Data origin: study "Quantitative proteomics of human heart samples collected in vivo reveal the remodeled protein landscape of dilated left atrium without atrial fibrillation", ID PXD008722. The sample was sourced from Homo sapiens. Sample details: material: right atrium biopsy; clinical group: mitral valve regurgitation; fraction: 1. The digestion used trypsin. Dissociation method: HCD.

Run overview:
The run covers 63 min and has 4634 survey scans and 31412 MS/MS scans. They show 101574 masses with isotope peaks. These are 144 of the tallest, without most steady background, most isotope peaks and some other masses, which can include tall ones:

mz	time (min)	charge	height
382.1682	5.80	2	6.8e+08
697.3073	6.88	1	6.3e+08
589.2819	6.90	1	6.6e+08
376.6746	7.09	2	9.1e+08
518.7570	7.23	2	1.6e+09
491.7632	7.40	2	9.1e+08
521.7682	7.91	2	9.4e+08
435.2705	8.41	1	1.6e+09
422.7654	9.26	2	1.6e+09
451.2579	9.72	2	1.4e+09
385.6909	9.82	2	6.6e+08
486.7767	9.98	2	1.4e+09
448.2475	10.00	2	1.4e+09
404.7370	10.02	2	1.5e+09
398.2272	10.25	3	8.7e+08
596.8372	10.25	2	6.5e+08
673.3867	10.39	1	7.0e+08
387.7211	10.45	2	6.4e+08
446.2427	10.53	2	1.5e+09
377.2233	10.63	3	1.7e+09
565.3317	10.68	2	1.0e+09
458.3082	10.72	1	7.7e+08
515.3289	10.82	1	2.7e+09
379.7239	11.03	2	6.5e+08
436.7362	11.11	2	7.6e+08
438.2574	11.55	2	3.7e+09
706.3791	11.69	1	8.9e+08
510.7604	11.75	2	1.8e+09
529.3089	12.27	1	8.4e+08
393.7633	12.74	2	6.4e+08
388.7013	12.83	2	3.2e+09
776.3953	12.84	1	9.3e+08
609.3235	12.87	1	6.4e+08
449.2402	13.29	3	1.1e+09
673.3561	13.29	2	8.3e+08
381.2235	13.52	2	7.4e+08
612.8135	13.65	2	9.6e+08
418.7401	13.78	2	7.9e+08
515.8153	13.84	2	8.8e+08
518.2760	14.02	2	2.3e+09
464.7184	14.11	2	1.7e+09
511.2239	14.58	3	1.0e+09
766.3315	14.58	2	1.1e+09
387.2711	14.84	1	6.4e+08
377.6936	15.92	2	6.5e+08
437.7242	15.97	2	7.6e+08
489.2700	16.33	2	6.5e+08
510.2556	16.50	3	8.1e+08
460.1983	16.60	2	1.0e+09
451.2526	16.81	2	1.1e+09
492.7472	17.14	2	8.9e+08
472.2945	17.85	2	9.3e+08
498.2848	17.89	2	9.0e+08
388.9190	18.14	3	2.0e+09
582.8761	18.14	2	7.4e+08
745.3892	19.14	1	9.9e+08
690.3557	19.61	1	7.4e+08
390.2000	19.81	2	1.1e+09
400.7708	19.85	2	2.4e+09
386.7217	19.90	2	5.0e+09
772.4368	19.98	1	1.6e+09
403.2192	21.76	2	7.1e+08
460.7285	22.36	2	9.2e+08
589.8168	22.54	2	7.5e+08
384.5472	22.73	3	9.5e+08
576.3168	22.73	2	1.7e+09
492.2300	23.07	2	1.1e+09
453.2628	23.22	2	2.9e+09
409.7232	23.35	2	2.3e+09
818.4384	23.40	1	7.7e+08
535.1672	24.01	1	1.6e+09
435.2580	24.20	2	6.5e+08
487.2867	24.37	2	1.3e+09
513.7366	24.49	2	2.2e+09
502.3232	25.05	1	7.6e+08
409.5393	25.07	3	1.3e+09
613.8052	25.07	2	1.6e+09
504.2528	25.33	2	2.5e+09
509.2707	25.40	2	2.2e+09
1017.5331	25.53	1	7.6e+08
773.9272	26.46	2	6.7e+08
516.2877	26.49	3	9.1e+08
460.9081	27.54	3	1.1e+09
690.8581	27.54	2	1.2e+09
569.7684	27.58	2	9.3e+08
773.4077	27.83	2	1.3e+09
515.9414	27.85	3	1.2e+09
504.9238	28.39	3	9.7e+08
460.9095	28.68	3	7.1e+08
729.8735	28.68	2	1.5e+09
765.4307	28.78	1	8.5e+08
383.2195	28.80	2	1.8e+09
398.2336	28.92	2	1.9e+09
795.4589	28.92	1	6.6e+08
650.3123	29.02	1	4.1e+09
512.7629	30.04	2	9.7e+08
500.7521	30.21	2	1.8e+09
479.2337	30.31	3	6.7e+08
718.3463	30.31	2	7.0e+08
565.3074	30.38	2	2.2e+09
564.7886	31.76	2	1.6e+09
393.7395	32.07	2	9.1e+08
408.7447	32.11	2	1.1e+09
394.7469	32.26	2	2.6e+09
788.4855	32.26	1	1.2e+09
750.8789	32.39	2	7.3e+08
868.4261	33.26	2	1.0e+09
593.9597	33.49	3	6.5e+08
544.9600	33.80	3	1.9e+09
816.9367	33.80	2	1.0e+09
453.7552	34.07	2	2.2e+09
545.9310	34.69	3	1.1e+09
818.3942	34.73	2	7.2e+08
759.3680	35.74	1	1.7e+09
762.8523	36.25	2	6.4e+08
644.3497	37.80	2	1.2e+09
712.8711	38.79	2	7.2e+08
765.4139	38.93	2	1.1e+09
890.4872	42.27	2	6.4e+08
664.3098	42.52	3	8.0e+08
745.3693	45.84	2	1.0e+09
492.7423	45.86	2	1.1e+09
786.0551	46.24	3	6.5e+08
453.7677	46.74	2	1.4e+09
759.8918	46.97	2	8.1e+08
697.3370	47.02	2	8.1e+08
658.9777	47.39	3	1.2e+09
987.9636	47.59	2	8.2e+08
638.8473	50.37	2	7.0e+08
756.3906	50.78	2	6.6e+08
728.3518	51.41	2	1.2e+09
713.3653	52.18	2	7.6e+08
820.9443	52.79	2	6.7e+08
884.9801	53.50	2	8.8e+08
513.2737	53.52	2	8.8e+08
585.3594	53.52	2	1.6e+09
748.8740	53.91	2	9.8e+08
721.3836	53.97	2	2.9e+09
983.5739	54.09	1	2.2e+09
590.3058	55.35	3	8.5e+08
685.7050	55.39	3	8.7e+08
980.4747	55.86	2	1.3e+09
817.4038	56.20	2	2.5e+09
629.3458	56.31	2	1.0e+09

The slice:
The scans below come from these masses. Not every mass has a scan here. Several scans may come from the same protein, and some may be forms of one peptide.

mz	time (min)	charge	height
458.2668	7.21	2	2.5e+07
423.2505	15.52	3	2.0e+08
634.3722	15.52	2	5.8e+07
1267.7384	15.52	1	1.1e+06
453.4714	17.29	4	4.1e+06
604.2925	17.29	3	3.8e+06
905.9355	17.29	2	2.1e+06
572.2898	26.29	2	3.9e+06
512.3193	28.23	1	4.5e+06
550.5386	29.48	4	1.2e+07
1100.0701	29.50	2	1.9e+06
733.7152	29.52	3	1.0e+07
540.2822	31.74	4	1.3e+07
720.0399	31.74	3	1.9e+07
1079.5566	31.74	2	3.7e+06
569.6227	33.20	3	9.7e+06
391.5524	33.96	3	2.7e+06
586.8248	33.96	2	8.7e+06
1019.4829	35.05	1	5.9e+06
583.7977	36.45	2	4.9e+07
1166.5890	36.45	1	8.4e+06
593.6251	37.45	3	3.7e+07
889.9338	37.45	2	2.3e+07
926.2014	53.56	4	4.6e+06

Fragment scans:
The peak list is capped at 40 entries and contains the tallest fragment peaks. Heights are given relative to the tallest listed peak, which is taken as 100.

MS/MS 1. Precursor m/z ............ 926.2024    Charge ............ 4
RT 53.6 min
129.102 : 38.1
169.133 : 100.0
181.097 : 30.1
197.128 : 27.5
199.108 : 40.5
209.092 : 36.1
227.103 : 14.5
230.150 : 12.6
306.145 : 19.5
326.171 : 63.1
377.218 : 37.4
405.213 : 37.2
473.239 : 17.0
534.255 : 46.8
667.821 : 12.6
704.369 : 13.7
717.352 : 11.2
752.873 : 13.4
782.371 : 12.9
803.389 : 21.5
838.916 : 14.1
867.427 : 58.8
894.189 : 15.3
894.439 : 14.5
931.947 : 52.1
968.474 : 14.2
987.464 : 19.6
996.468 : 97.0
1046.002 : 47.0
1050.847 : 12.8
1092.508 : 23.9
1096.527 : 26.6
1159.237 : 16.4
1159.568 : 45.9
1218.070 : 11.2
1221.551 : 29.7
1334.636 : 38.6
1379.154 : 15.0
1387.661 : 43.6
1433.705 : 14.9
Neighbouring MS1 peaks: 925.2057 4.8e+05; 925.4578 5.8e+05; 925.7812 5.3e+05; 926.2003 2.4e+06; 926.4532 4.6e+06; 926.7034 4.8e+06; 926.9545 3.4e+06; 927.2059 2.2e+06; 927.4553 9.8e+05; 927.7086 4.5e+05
Candidate: EPPVEFTKPLEDQTVEEGATAVLEC[Carbamidomethyl]EVSRENAK [0.99]
Fragment ions: 129.102 (y1-H2O+) | 169.133 (internal-PV-CO) | 197.128 (internal-PV) | 199.108 (a2+) | 209.092 (b2-H2O+) | 227.103 (b2+) | 230.150 (internal-TK) | 306.145 (b3-H2O+) | 326.171 (internal-PVE) | 377.218 (internal-FTK) | 405.213 (b4-H2O+) | 473.239 (internal-PVEF) | 534.255 (b5-H2O+) | 667.821 (y11++) | 704.369 (y6+) | 717.352 (y12++) | 752.873 (y13++) | 782.371 (b7-H2O+) | 838.916 (y15++) | 867.427 (y16++) | 931.947 (y17++) | 987.464 (y18-H2O++) | 996.468 (y18++) | 1046.002 (y19++) | 1050.847 (y28+++) | 1092.508 (y9+) | 1096.527 (y20++) | 1159.237 (y31+++) | 1159.568 (y31+++ M+1) | 1218.070 (y22++) | 1221.551 (y10+) | 1334.636 (y11+) | 1379.154 (y25-NH3++) | 1387.661 (y25++) | 1433.705 (y12+)

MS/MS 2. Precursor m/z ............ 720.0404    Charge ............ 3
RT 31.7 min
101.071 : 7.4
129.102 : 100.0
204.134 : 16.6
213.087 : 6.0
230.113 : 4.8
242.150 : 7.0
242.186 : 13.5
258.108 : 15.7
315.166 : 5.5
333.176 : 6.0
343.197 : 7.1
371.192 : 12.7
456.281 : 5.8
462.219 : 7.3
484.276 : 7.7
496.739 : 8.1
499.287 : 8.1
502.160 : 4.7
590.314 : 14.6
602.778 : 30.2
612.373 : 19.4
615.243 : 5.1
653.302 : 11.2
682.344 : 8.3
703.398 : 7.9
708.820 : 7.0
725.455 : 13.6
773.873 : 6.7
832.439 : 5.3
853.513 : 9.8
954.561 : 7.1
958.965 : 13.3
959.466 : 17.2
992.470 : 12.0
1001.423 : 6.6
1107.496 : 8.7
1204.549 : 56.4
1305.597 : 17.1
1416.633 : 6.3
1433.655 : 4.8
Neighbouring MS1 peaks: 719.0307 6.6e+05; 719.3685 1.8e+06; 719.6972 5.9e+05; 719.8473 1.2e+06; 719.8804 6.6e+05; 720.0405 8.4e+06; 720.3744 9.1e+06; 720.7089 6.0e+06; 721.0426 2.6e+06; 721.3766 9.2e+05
Candidate: LKGEALLQTPDC[Carbamidomethyl]EIKEEGK [0.99]
Fragment ions: 101.071 (imm. Q) | 129.102 (y1-H2O+) | 204.134 (y2+) | 213.087 (internal-PD) | 230.113 (internal-QT) | 242.150 (internal-LQ) | 242.186 (b2+) | 258.108 (internal-GEA) | 315.166 (y3-H2O+) | 333.176 (y3+) | 343.197 (y6-H2O++) | 371.192 (internal-GEAL) | 456.281 (internal-LLQT) | 462.219 (y4+) | 496.739 (y8++) | 499.287 (b5+) | 502.160 (internal-PDC[Carbamidomethyl]E) | 590.314 (y5+) | 602.778 (y10++) | 612.373 (b6+) | 615.243 (internal-PDC[Carbamidomethyl]EI) | 653.302 (y11++) | 682.344 (y18+++) | 703.398 (y6+) | 708.820 (y12-NH3++) | 725.455 (b7+) | 773.873 (y13++) | 832.439 (y7+) | 853.513 (b8+) | 954.561 (b9+) | 958.965 (y17++) | 959.466 (y17++ M+1) | 992.470 (y8+) | 1107.496 (y9+) | 1204.549 (y10+) | 1305.597 (y11+) | 1416.633 (y12-NH3+) | 1433.655 (y12+)

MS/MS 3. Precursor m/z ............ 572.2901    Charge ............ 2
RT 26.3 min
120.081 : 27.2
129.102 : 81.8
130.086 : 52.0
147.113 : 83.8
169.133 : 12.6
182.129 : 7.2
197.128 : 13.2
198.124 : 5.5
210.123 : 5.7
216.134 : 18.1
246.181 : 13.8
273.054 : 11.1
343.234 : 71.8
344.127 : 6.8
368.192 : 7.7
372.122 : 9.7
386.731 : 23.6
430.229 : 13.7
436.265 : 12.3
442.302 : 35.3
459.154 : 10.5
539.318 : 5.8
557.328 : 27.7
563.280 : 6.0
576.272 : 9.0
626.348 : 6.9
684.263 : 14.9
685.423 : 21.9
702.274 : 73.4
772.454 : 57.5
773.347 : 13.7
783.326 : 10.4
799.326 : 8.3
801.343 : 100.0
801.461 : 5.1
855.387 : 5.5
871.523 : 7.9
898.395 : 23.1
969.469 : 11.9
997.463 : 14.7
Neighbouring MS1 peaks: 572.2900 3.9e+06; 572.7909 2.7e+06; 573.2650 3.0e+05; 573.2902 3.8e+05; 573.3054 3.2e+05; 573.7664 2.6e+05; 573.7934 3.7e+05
Candidate: C[Pyro-carbamidomethyl]EVSKDVPVK [0.75]
Fragment ions: 129.102 (y1-H2O+) | 130.086 (y1-NH3+) | 147.113 (y1+) | 169.133 (internal-VP-CO) | 197.128 (internal-VP) | 198.124 (internal-SK-H2O) | 216.134 (internal-SK) | 246.181 (y2+) | 273.054 (b2+) | 343.234 (y3+) | 344.127 (a3+) | 372.122 (b3+) | 386.731 (y7++) | 430.229 (internal-VSKD) | 436.265 (y8++) | 442.302 (y4+) | 459.154 (b4+) | 539.318 (y5-H2O+) | 557.328 (y5+) | 563.280 (precursor-H2O++) | 684.263 (b6-H2O+) | 685.423 (y6+) | 702.274 (b6+) | 772.454 (y7+) | 773.347 (a7+) | 783.326 (b7-H2O+) | 801.343 (b7+) | 871.523 (y8+) | 898.395 (b8+) | 969.469 (a9+) | 997.463 (b9+)

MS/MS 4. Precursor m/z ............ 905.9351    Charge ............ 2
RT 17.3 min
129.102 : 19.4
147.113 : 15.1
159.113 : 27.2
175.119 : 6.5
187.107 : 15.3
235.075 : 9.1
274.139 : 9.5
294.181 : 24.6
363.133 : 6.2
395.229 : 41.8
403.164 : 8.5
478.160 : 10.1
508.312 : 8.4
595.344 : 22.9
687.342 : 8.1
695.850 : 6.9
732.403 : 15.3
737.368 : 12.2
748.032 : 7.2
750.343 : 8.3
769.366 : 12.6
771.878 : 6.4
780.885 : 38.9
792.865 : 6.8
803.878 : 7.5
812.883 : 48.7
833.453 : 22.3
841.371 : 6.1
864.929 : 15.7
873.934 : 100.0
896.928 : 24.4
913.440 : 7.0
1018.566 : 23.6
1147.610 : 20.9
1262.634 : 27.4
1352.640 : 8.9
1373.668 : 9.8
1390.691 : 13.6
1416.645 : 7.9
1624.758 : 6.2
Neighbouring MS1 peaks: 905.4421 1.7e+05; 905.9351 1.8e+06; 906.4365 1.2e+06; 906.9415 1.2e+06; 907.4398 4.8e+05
Candidate: SVSM[Oxidation]QDEGKTHSITFK [0.99]
Fragment ions: 129.102 (y1-H2O+) | 147.113 (y1+) | 159.113 (a2+) | 187.107 (b2+) | 235.075 (internal-SM[Oxidation]) | 274.139 (b3+) | 294.181 (y2+) | 363.133 (internal-SM[Oxidation]Q) | 395.229 (y3+) | 403.164 (b4-H2O+) | 478.160 (internal-SM[Oxidation]QD) | 508.312 (y4+) | 595.344 (y5+) | 687.342 (y12-NH3++) | 695.850 (y12++) | 732.403 (y6+) | 737.368 (y13-CH4SO++) | 750.343 (b14-H2O++) | 769.366 (y13++) | 780.885 (y14-CH4SO++) | 803.878 (y14-H2O++) | 812.883 (y14++) | 833.453 (y7+) | 873.934 (precursor-CH4SO++) | 896.928 (precursor-H2O++) | 1018.566 (y9+) | 1147.610 (y10+) | 1262.634 (y11+) | 1352.640 (b13-CH4SO+) | 1373.668 (y12-NH3+) | 1390.691 (y12+) | 1416.645 (b13+) | 1624.758 (y14+)

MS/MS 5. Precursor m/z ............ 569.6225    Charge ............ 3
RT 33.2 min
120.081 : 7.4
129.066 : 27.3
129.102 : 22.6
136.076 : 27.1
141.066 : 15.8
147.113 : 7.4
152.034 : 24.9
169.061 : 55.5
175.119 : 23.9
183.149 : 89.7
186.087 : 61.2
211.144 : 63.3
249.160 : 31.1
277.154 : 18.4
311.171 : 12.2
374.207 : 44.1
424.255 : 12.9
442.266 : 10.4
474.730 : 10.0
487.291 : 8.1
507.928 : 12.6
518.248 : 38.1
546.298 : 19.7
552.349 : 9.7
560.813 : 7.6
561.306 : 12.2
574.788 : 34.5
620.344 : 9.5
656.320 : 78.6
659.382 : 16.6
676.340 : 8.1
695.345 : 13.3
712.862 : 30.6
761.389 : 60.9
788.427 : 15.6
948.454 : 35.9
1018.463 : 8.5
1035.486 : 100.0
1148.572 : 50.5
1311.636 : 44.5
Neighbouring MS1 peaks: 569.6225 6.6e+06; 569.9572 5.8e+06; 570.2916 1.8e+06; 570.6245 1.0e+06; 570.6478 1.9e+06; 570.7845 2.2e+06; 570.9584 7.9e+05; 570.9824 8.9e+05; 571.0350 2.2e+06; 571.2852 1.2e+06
Candidate: GQPLYLSC[Carbamidomethyl]ELNKER [0.99]
Fragment ions: 136.076 (imm. Y) | 169.061 (b2-NH3+) | 175.119 (y1+) | 183.149 (internal-PL-CO) | 186.087 (b2+) | 211.144 (internal-PL) | 249.160 (internal-LY-CO) | 277.154 (internal-LY) | 374.207 (internal-PLY) | 474.730 (y7++) | 487.291 (internal-PLYL) | 507.928 (y12+++) | 518.248 (y8++) | 546.298 (y4+) | 574.788 (y9++) | 656.320 (y10++) | 659.382 (y5+) | 712.862 (y11++) | 761.389 (y12++) | 788.427 (y6+) | 948.454 (y7+) | 1018.463 (y8-NH3+) | 1035.486 (y8+) | 1148.572 (y9+) | 1311.636 (y10+)

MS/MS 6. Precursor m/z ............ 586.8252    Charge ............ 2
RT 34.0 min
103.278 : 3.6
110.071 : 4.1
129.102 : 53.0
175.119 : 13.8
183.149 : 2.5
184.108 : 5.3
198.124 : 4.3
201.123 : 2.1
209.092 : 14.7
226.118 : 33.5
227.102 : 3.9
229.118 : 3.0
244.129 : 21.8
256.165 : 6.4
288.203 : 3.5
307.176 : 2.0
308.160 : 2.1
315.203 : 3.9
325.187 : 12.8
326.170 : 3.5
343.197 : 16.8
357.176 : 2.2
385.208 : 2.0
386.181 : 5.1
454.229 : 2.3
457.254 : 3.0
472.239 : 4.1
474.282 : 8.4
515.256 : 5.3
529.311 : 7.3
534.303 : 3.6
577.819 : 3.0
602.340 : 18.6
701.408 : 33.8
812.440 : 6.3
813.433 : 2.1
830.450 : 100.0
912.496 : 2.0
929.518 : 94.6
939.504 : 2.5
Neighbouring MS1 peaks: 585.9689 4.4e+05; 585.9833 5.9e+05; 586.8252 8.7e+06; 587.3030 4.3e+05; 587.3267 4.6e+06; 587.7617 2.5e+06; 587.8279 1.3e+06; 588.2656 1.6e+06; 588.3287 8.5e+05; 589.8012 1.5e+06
Candidate: DKVEVQWLR [0.99]
Fragment ions: 175.119 (y1+) | 201.123 (internal-VE-CO) | 226.118 (b2-H2O+) | 227.102 (b2-NH3+) | 229.118 (internal-VE) | 244.129 (b2+) | 288.203 (y2+) | 315.203 (a3+) | 325.187 (b3-H2O+) | 326.170 (b3-NH3+) | 343.197 (b3+) | 357.176 (internal-EVQ) | 454.229 (b4-H2O+) | 457.254 (y3-NH3+) | 472.239 (b4+) | 474.282 (y3+) | 529.311 (y8++) | 577.819 (precursor-H2O++) | 602.340 (y4+) | 701.408 (y5+) | 812.440 (y6-H2O+) | 830.450 (y6+) | 912.496 (y7-NH3+) | 929.518 (y7+)

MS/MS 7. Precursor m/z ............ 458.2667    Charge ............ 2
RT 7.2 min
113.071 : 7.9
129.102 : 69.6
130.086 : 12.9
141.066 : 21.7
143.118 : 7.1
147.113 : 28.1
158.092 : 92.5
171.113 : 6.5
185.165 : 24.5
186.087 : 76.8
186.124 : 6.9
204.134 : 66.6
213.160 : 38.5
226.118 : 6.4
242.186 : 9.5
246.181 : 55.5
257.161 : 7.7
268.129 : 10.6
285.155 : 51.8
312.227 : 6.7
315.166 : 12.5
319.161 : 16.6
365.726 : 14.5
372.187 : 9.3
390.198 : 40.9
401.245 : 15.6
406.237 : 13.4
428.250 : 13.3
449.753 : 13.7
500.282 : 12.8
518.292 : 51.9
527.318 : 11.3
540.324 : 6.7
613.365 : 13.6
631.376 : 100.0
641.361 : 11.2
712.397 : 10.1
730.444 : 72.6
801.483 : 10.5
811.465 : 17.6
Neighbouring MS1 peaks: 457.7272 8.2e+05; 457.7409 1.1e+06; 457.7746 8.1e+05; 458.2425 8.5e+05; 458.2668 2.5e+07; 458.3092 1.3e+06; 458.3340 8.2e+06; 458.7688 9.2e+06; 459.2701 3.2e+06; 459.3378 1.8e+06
Candidate: NAVIKADGK [0.99]
Fragment ions: 129.102 (y1-H2O+) | 130.086 (y1-NH3+) | 143.118 (internal-AV-CO) | 147.113 (y1+) | 158.092 (a2+) | 171.113 (internal-AV) | 185.165 (internal-VI-CO) | 186.087 (b2+) | 186.124 (y2-H2O+) | 204.134 (y2+) | 213.160 (internal-VI) | 242.186 (internal-IK) | 257.161 (a3+) | 268.129 (b3-NH3+) | 285.155 (b3+) | 315.166 (internal-KAD) | 319.161 (y3+) | 365.726 (y7++) | 372.187 (y4-H2O+) | 390.198 (y4+) | 401.245 (y8++) | 428.250 (internal-IKAD) | 449.753 (precursor-NH3++) | 500.282 (y5-H2O+) | 518.292 (y5+) | 613.365 (y6-H2O+) | 631.376 (y6+) | 712.397 (b7+) | 730.444 (y7+) | 801.483 (y8+)

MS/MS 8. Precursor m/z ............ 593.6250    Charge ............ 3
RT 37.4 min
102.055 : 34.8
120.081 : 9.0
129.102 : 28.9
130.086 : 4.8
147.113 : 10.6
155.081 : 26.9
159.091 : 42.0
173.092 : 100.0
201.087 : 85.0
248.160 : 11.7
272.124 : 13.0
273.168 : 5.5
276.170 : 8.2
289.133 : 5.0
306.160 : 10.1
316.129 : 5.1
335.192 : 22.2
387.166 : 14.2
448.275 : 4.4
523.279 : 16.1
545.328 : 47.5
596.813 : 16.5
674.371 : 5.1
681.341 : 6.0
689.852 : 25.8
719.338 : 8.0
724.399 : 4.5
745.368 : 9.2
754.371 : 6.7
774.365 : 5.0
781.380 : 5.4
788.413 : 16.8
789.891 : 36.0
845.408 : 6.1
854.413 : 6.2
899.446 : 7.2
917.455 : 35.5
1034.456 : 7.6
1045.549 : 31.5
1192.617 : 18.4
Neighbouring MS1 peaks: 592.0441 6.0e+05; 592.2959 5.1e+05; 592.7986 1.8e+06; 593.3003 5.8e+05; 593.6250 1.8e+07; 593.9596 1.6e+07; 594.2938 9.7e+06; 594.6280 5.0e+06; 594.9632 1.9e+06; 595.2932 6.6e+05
Candidate: AEAEWFKENEPLSTK [0.99]
Fragment ions: 102.055 (imm. E) | 120.081 (imm. F) | 129.102 (y1-H2O+) | 130.086 (y1-NH3+) | 147.113 (y1+) | 173.092 (a2+) | 201.087 (b2+) | 248.160 (y2+) | 272.124 (b3+) | 273.168 (y5++) | 276.170 (internal-FK) | 316.129 (internal-EW) | 335.192 (y3+) | 387.166 (internal-AEW) | 448.275 (y4+) | 523.279 (y9++) | 545.328 (y5+) | 596.813 (y10++) | 674.371 (y6+) | 681.341 (y11-NH3++) | 689.852 (y11++) | 745.368 (y12-H2O++) | 754.371 (y12++) | 781.380 (y13-NH3++) | 788.413 (y7+) | 789.891 (y13++) | 845.408 (y14-H2O++) | 854.413 (y14++) | 899.446 (y8-H2O+) | 917.455 (y8+) | 1045.549 (y9+) | 1192.617 (y10+)

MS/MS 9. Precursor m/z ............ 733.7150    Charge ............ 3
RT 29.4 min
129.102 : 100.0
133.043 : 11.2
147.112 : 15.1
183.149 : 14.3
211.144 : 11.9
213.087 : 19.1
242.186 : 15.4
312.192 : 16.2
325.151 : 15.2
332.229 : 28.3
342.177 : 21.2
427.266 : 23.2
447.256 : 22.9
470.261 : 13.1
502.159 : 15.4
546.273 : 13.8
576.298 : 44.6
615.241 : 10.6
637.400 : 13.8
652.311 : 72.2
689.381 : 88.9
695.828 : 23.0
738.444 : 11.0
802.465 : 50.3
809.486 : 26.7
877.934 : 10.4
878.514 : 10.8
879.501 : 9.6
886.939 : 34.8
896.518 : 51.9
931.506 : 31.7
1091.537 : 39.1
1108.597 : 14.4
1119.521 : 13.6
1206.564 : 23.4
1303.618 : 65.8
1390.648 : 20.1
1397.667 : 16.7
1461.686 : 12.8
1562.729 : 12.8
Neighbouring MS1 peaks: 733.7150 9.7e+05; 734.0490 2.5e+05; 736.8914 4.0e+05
Candidate: LKGQPLTASPDC[Carbamidomethyl]EIIEDGKK [0.99]
Fragment ions: 129.102 (y1-H2O+) | 133.043 (imm. C(cam)) | 147.112 (y1+) | 183.149 (internal-PL-CO) | 211.144 (internal-PL) | 213.087 (internal-PD) | 242.186 (b2+) | 312.192 (internal-PLT) | 332.229 (y3+) | 427.266 (b4+) | 447.256 (y4+) | 470.261 (internal-PLTAS) | 502.159 (internal-PDC[Carbamidomethyl]E) | 546.273 (y9++) | 576.298 (y5+) | 615.241 (internal-PDC[Carbamidomethyl]EI) | 637.400 (b6+) | 652.311 (y11++) | 689.381 (y6+) | 695.828 (y12++) | 738.444 (b7+) | 802.465 (y7+) | 809.486 (b8+) | 877.934 (y16-H2O++) | 878.514 (b9-H2O+) | 886.939 (y16++) | 896.518 (b9+) | 931.506 (y8+) | 1091.537 (y9+) | 1108.597 (b11+) | 1206.564 (y10+) | 1303.618 (y11+) | 1390.648 (y12+) | 1397.667 (b13+) | 1461.686 (y13+) | 1562.729 (y14+)

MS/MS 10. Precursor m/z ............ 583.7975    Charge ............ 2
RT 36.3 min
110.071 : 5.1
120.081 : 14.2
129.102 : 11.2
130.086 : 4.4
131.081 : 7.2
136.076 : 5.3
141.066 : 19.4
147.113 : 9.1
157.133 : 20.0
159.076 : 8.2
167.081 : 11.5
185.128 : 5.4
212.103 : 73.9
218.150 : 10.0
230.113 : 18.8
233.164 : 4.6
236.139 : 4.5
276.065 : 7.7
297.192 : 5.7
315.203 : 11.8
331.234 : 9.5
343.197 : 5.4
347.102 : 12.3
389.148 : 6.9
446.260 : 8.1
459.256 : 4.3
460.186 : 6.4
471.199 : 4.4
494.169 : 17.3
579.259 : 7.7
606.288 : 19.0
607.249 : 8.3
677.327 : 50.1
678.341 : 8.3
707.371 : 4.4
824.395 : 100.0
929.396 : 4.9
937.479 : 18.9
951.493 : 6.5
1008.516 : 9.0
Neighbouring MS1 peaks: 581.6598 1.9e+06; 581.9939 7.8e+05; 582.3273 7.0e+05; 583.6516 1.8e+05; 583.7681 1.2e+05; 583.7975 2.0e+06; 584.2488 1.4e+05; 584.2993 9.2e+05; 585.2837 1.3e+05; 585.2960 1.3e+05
Candidate: GTAIFAC[Carbamidomethyl]DIAK [0.99]
Fragment ions: 120.081 (imm. F) | 129.102 (y1-H2O+) | 130.086 (y1-NH3+) | 131.081 (a2+) | 141.066 (b2-H2O+) | 147.113 (y1+) | 157.133 (internal-AI-CO) | 159.076 (b2+) | 185.128 (internal-AI) | 212.103 (b3-H2O+) | 218.150 (y2+) | 230.113 (b3+) | 276.065 (internal-C[Carbamidomethyl]D) | 315.203 (a4+) | 331.234 (y3+) | 343.197 (b4+) | 347.102 (internal-AC[Carbamidomethyl]D) | 389.148 (internal-C[Carbamidomethyl]DI) | 446.260 (y4+) | 460.186 (internal-AC[Carbamidomethyl]DI) | 494.169 (internal-FAC[Carbamidomethyl]D) | 606.288 (y5+) | 677.327 (y6+) | 824.395 (y7+) | 937.479 (y8+) | 1008.516 (y9+)

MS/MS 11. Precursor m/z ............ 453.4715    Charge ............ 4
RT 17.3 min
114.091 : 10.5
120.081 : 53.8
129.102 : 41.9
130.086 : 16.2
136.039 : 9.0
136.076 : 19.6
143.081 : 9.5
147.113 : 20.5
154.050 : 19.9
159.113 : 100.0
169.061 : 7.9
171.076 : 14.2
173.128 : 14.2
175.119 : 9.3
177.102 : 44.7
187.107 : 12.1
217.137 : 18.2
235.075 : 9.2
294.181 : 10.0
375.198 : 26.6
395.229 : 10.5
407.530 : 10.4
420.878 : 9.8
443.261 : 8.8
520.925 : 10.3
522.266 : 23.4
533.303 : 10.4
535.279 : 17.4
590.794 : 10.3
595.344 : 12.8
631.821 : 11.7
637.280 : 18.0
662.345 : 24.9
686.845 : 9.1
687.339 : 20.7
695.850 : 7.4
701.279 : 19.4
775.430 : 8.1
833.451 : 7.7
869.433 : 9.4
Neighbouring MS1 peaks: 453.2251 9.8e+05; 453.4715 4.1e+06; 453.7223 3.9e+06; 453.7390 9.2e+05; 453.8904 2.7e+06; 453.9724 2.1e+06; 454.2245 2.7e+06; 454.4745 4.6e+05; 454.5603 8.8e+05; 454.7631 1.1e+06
The same neutral mass as scan 4, at another charge and at about the same time. Shared peaks include that scan's b2+, y1+, y2+, y3+, y5+, y7+ and y12++.
Candidate: SVSM[Oxidation]QDEGKTHSITFK [0.99]
Fragment ions: 120.081 (imm. F) | 129.102 (y1-H2O+) | 130.086 (y1-NH3+) | 147.113 (y1+) | 159.113 (a2+) | 187.107 (b2+) | 235.075 (internal-SM[Oxidation]) | 294.181 (y2+) | 395.229 (y3+) | 595.344 (y5+) | 631.821 (y11++) | 686.845 (y12-H2O++) | 687.339 (y12-NH3++) | 695.850 (y12++) | 833.451 (y7+)

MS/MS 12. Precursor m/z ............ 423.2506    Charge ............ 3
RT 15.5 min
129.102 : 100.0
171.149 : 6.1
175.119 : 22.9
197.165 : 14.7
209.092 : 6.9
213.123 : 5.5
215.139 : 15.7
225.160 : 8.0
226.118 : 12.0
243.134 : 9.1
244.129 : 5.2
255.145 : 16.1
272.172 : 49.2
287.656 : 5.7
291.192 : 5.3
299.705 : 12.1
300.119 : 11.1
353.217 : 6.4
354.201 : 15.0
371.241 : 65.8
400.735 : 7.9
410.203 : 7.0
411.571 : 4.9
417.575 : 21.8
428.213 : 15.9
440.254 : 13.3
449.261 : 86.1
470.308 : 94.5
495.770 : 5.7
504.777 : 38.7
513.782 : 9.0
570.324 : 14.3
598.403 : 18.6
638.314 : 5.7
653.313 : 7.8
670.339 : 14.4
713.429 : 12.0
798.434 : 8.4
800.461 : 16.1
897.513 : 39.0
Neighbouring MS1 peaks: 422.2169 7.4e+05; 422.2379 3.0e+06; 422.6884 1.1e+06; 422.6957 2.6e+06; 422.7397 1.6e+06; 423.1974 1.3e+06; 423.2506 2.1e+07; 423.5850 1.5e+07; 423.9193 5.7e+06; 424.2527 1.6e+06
Candidate: KLEPSDKVVPR [0.99]
Fragment ions: 175.119 (y1+) | 215.139 (internal-LE-CO) | 225.160 (b2-NH3+) | 243.134 (internal-LE) | 244.129 (internal-DK) | 255.145 (y2-NH3+) | 272.172 (y2+) | 291.192 (y5-NH3++) | 299.705 (y5++) | 300.119 (internal-PSD) | 353.217 (b3-H2O+) | 354.201 (b3-NH3+) | 371.241 (y3+) | 400.735 (y7++) | 417.575 (precursor-NH3+++) | 428.213 (internal-PSDK) | 440.254 (b8-H2O++) | 470.308 (y4+) | 504.777 (y9-H2O++) | 513.782 (y9++) | 570.324 (y10++) | 598.403 (y5+) | 653.313 (b6-NH3+) | 670.339 (b6+) | 713.429 (y6+) | 798.434 (b7+) | 800.461 (y7+)

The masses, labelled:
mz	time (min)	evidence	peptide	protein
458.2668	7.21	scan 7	NAVIKADGK	TTN
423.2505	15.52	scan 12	KLEPSDKVVPR	TTN
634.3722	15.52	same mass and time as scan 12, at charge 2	KLEPSDKVVPR	TTN
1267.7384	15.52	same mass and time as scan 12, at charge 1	KLEPSDKVVPR	TTN
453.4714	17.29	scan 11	SVSM[Oxidation]QDEGKTHSITFK	TTN
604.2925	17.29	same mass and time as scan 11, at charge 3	SVSM[Oxidation]QDEGKTHSITFK	TTN
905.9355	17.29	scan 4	SVSM[Oxidation]QDEGKTHSITFK	TTN
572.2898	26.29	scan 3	C[Pyro-carbamidomethyl]EVSKDVPVK (uncertain)	TTN, if the peptide is right
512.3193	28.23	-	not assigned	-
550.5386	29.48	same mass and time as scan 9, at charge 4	LKGQPLTASPDC[Carbamidomethyl]EIIEDGKK	TTN
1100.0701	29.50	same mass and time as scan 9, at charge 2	LKGQPLTASPDC[Carbamidomethyl]EIIEDGKK	TTN
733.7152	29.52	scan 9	LKGQPLTASPDC[Carbamidomethyl]EIIEDGKK	TTN
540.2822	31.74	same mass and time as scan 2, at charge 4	LKGEALLQTPDC[Carbamidomethyl]EIKEEGK	TTN
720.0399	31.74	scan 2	LKGEALLQTPDC[Carbamidomethyl]EIKEEGK	TTN
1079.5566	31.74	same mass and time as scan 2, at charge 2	LKGEALLQTPDC[Carbamidomethyl]EIKEEGK	TTN
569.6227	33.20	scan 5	GQPLYLSC[Carbamidomethyl]ELNKER	TTN
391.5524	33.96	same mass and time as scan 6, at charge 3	DKVEVQWLR	TTN
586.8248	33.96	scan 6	DKVEVQWLR	TTN
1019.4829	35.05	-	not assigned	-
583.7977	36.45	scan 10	GTAIFAC[Carbamidomethyl]DIAK	TTN
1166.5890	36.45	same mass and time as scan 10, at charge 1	GTAIFAC[Carbamidomethyl]DIAK	TTN
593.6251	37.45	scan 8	AEAEWFKENEPLSTK	TTN
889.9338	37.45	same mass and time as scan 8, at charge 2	AEAEWFKENEPLSTK	TTN
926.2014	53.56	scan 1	EPPVEFTKPLEDQTVEEGATAVLEC[Carbamidomethyl]EVSRENAK	TTN

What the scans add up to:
- Scans 1, 2, 4, 5, 6, 7, 8, 9, 10, 11 and 12: 10 peptides of Titin (TTN, Q8WZ42). These scans cover residues 12154-12167, 12248-12258, 12712-12731, 12900-12915, 12989-12997, 13068-13086, 13161-13171, 13209-13241, 13865-13873 and 13956-13970 of its 34350 residues. Scan 3 may belong here too.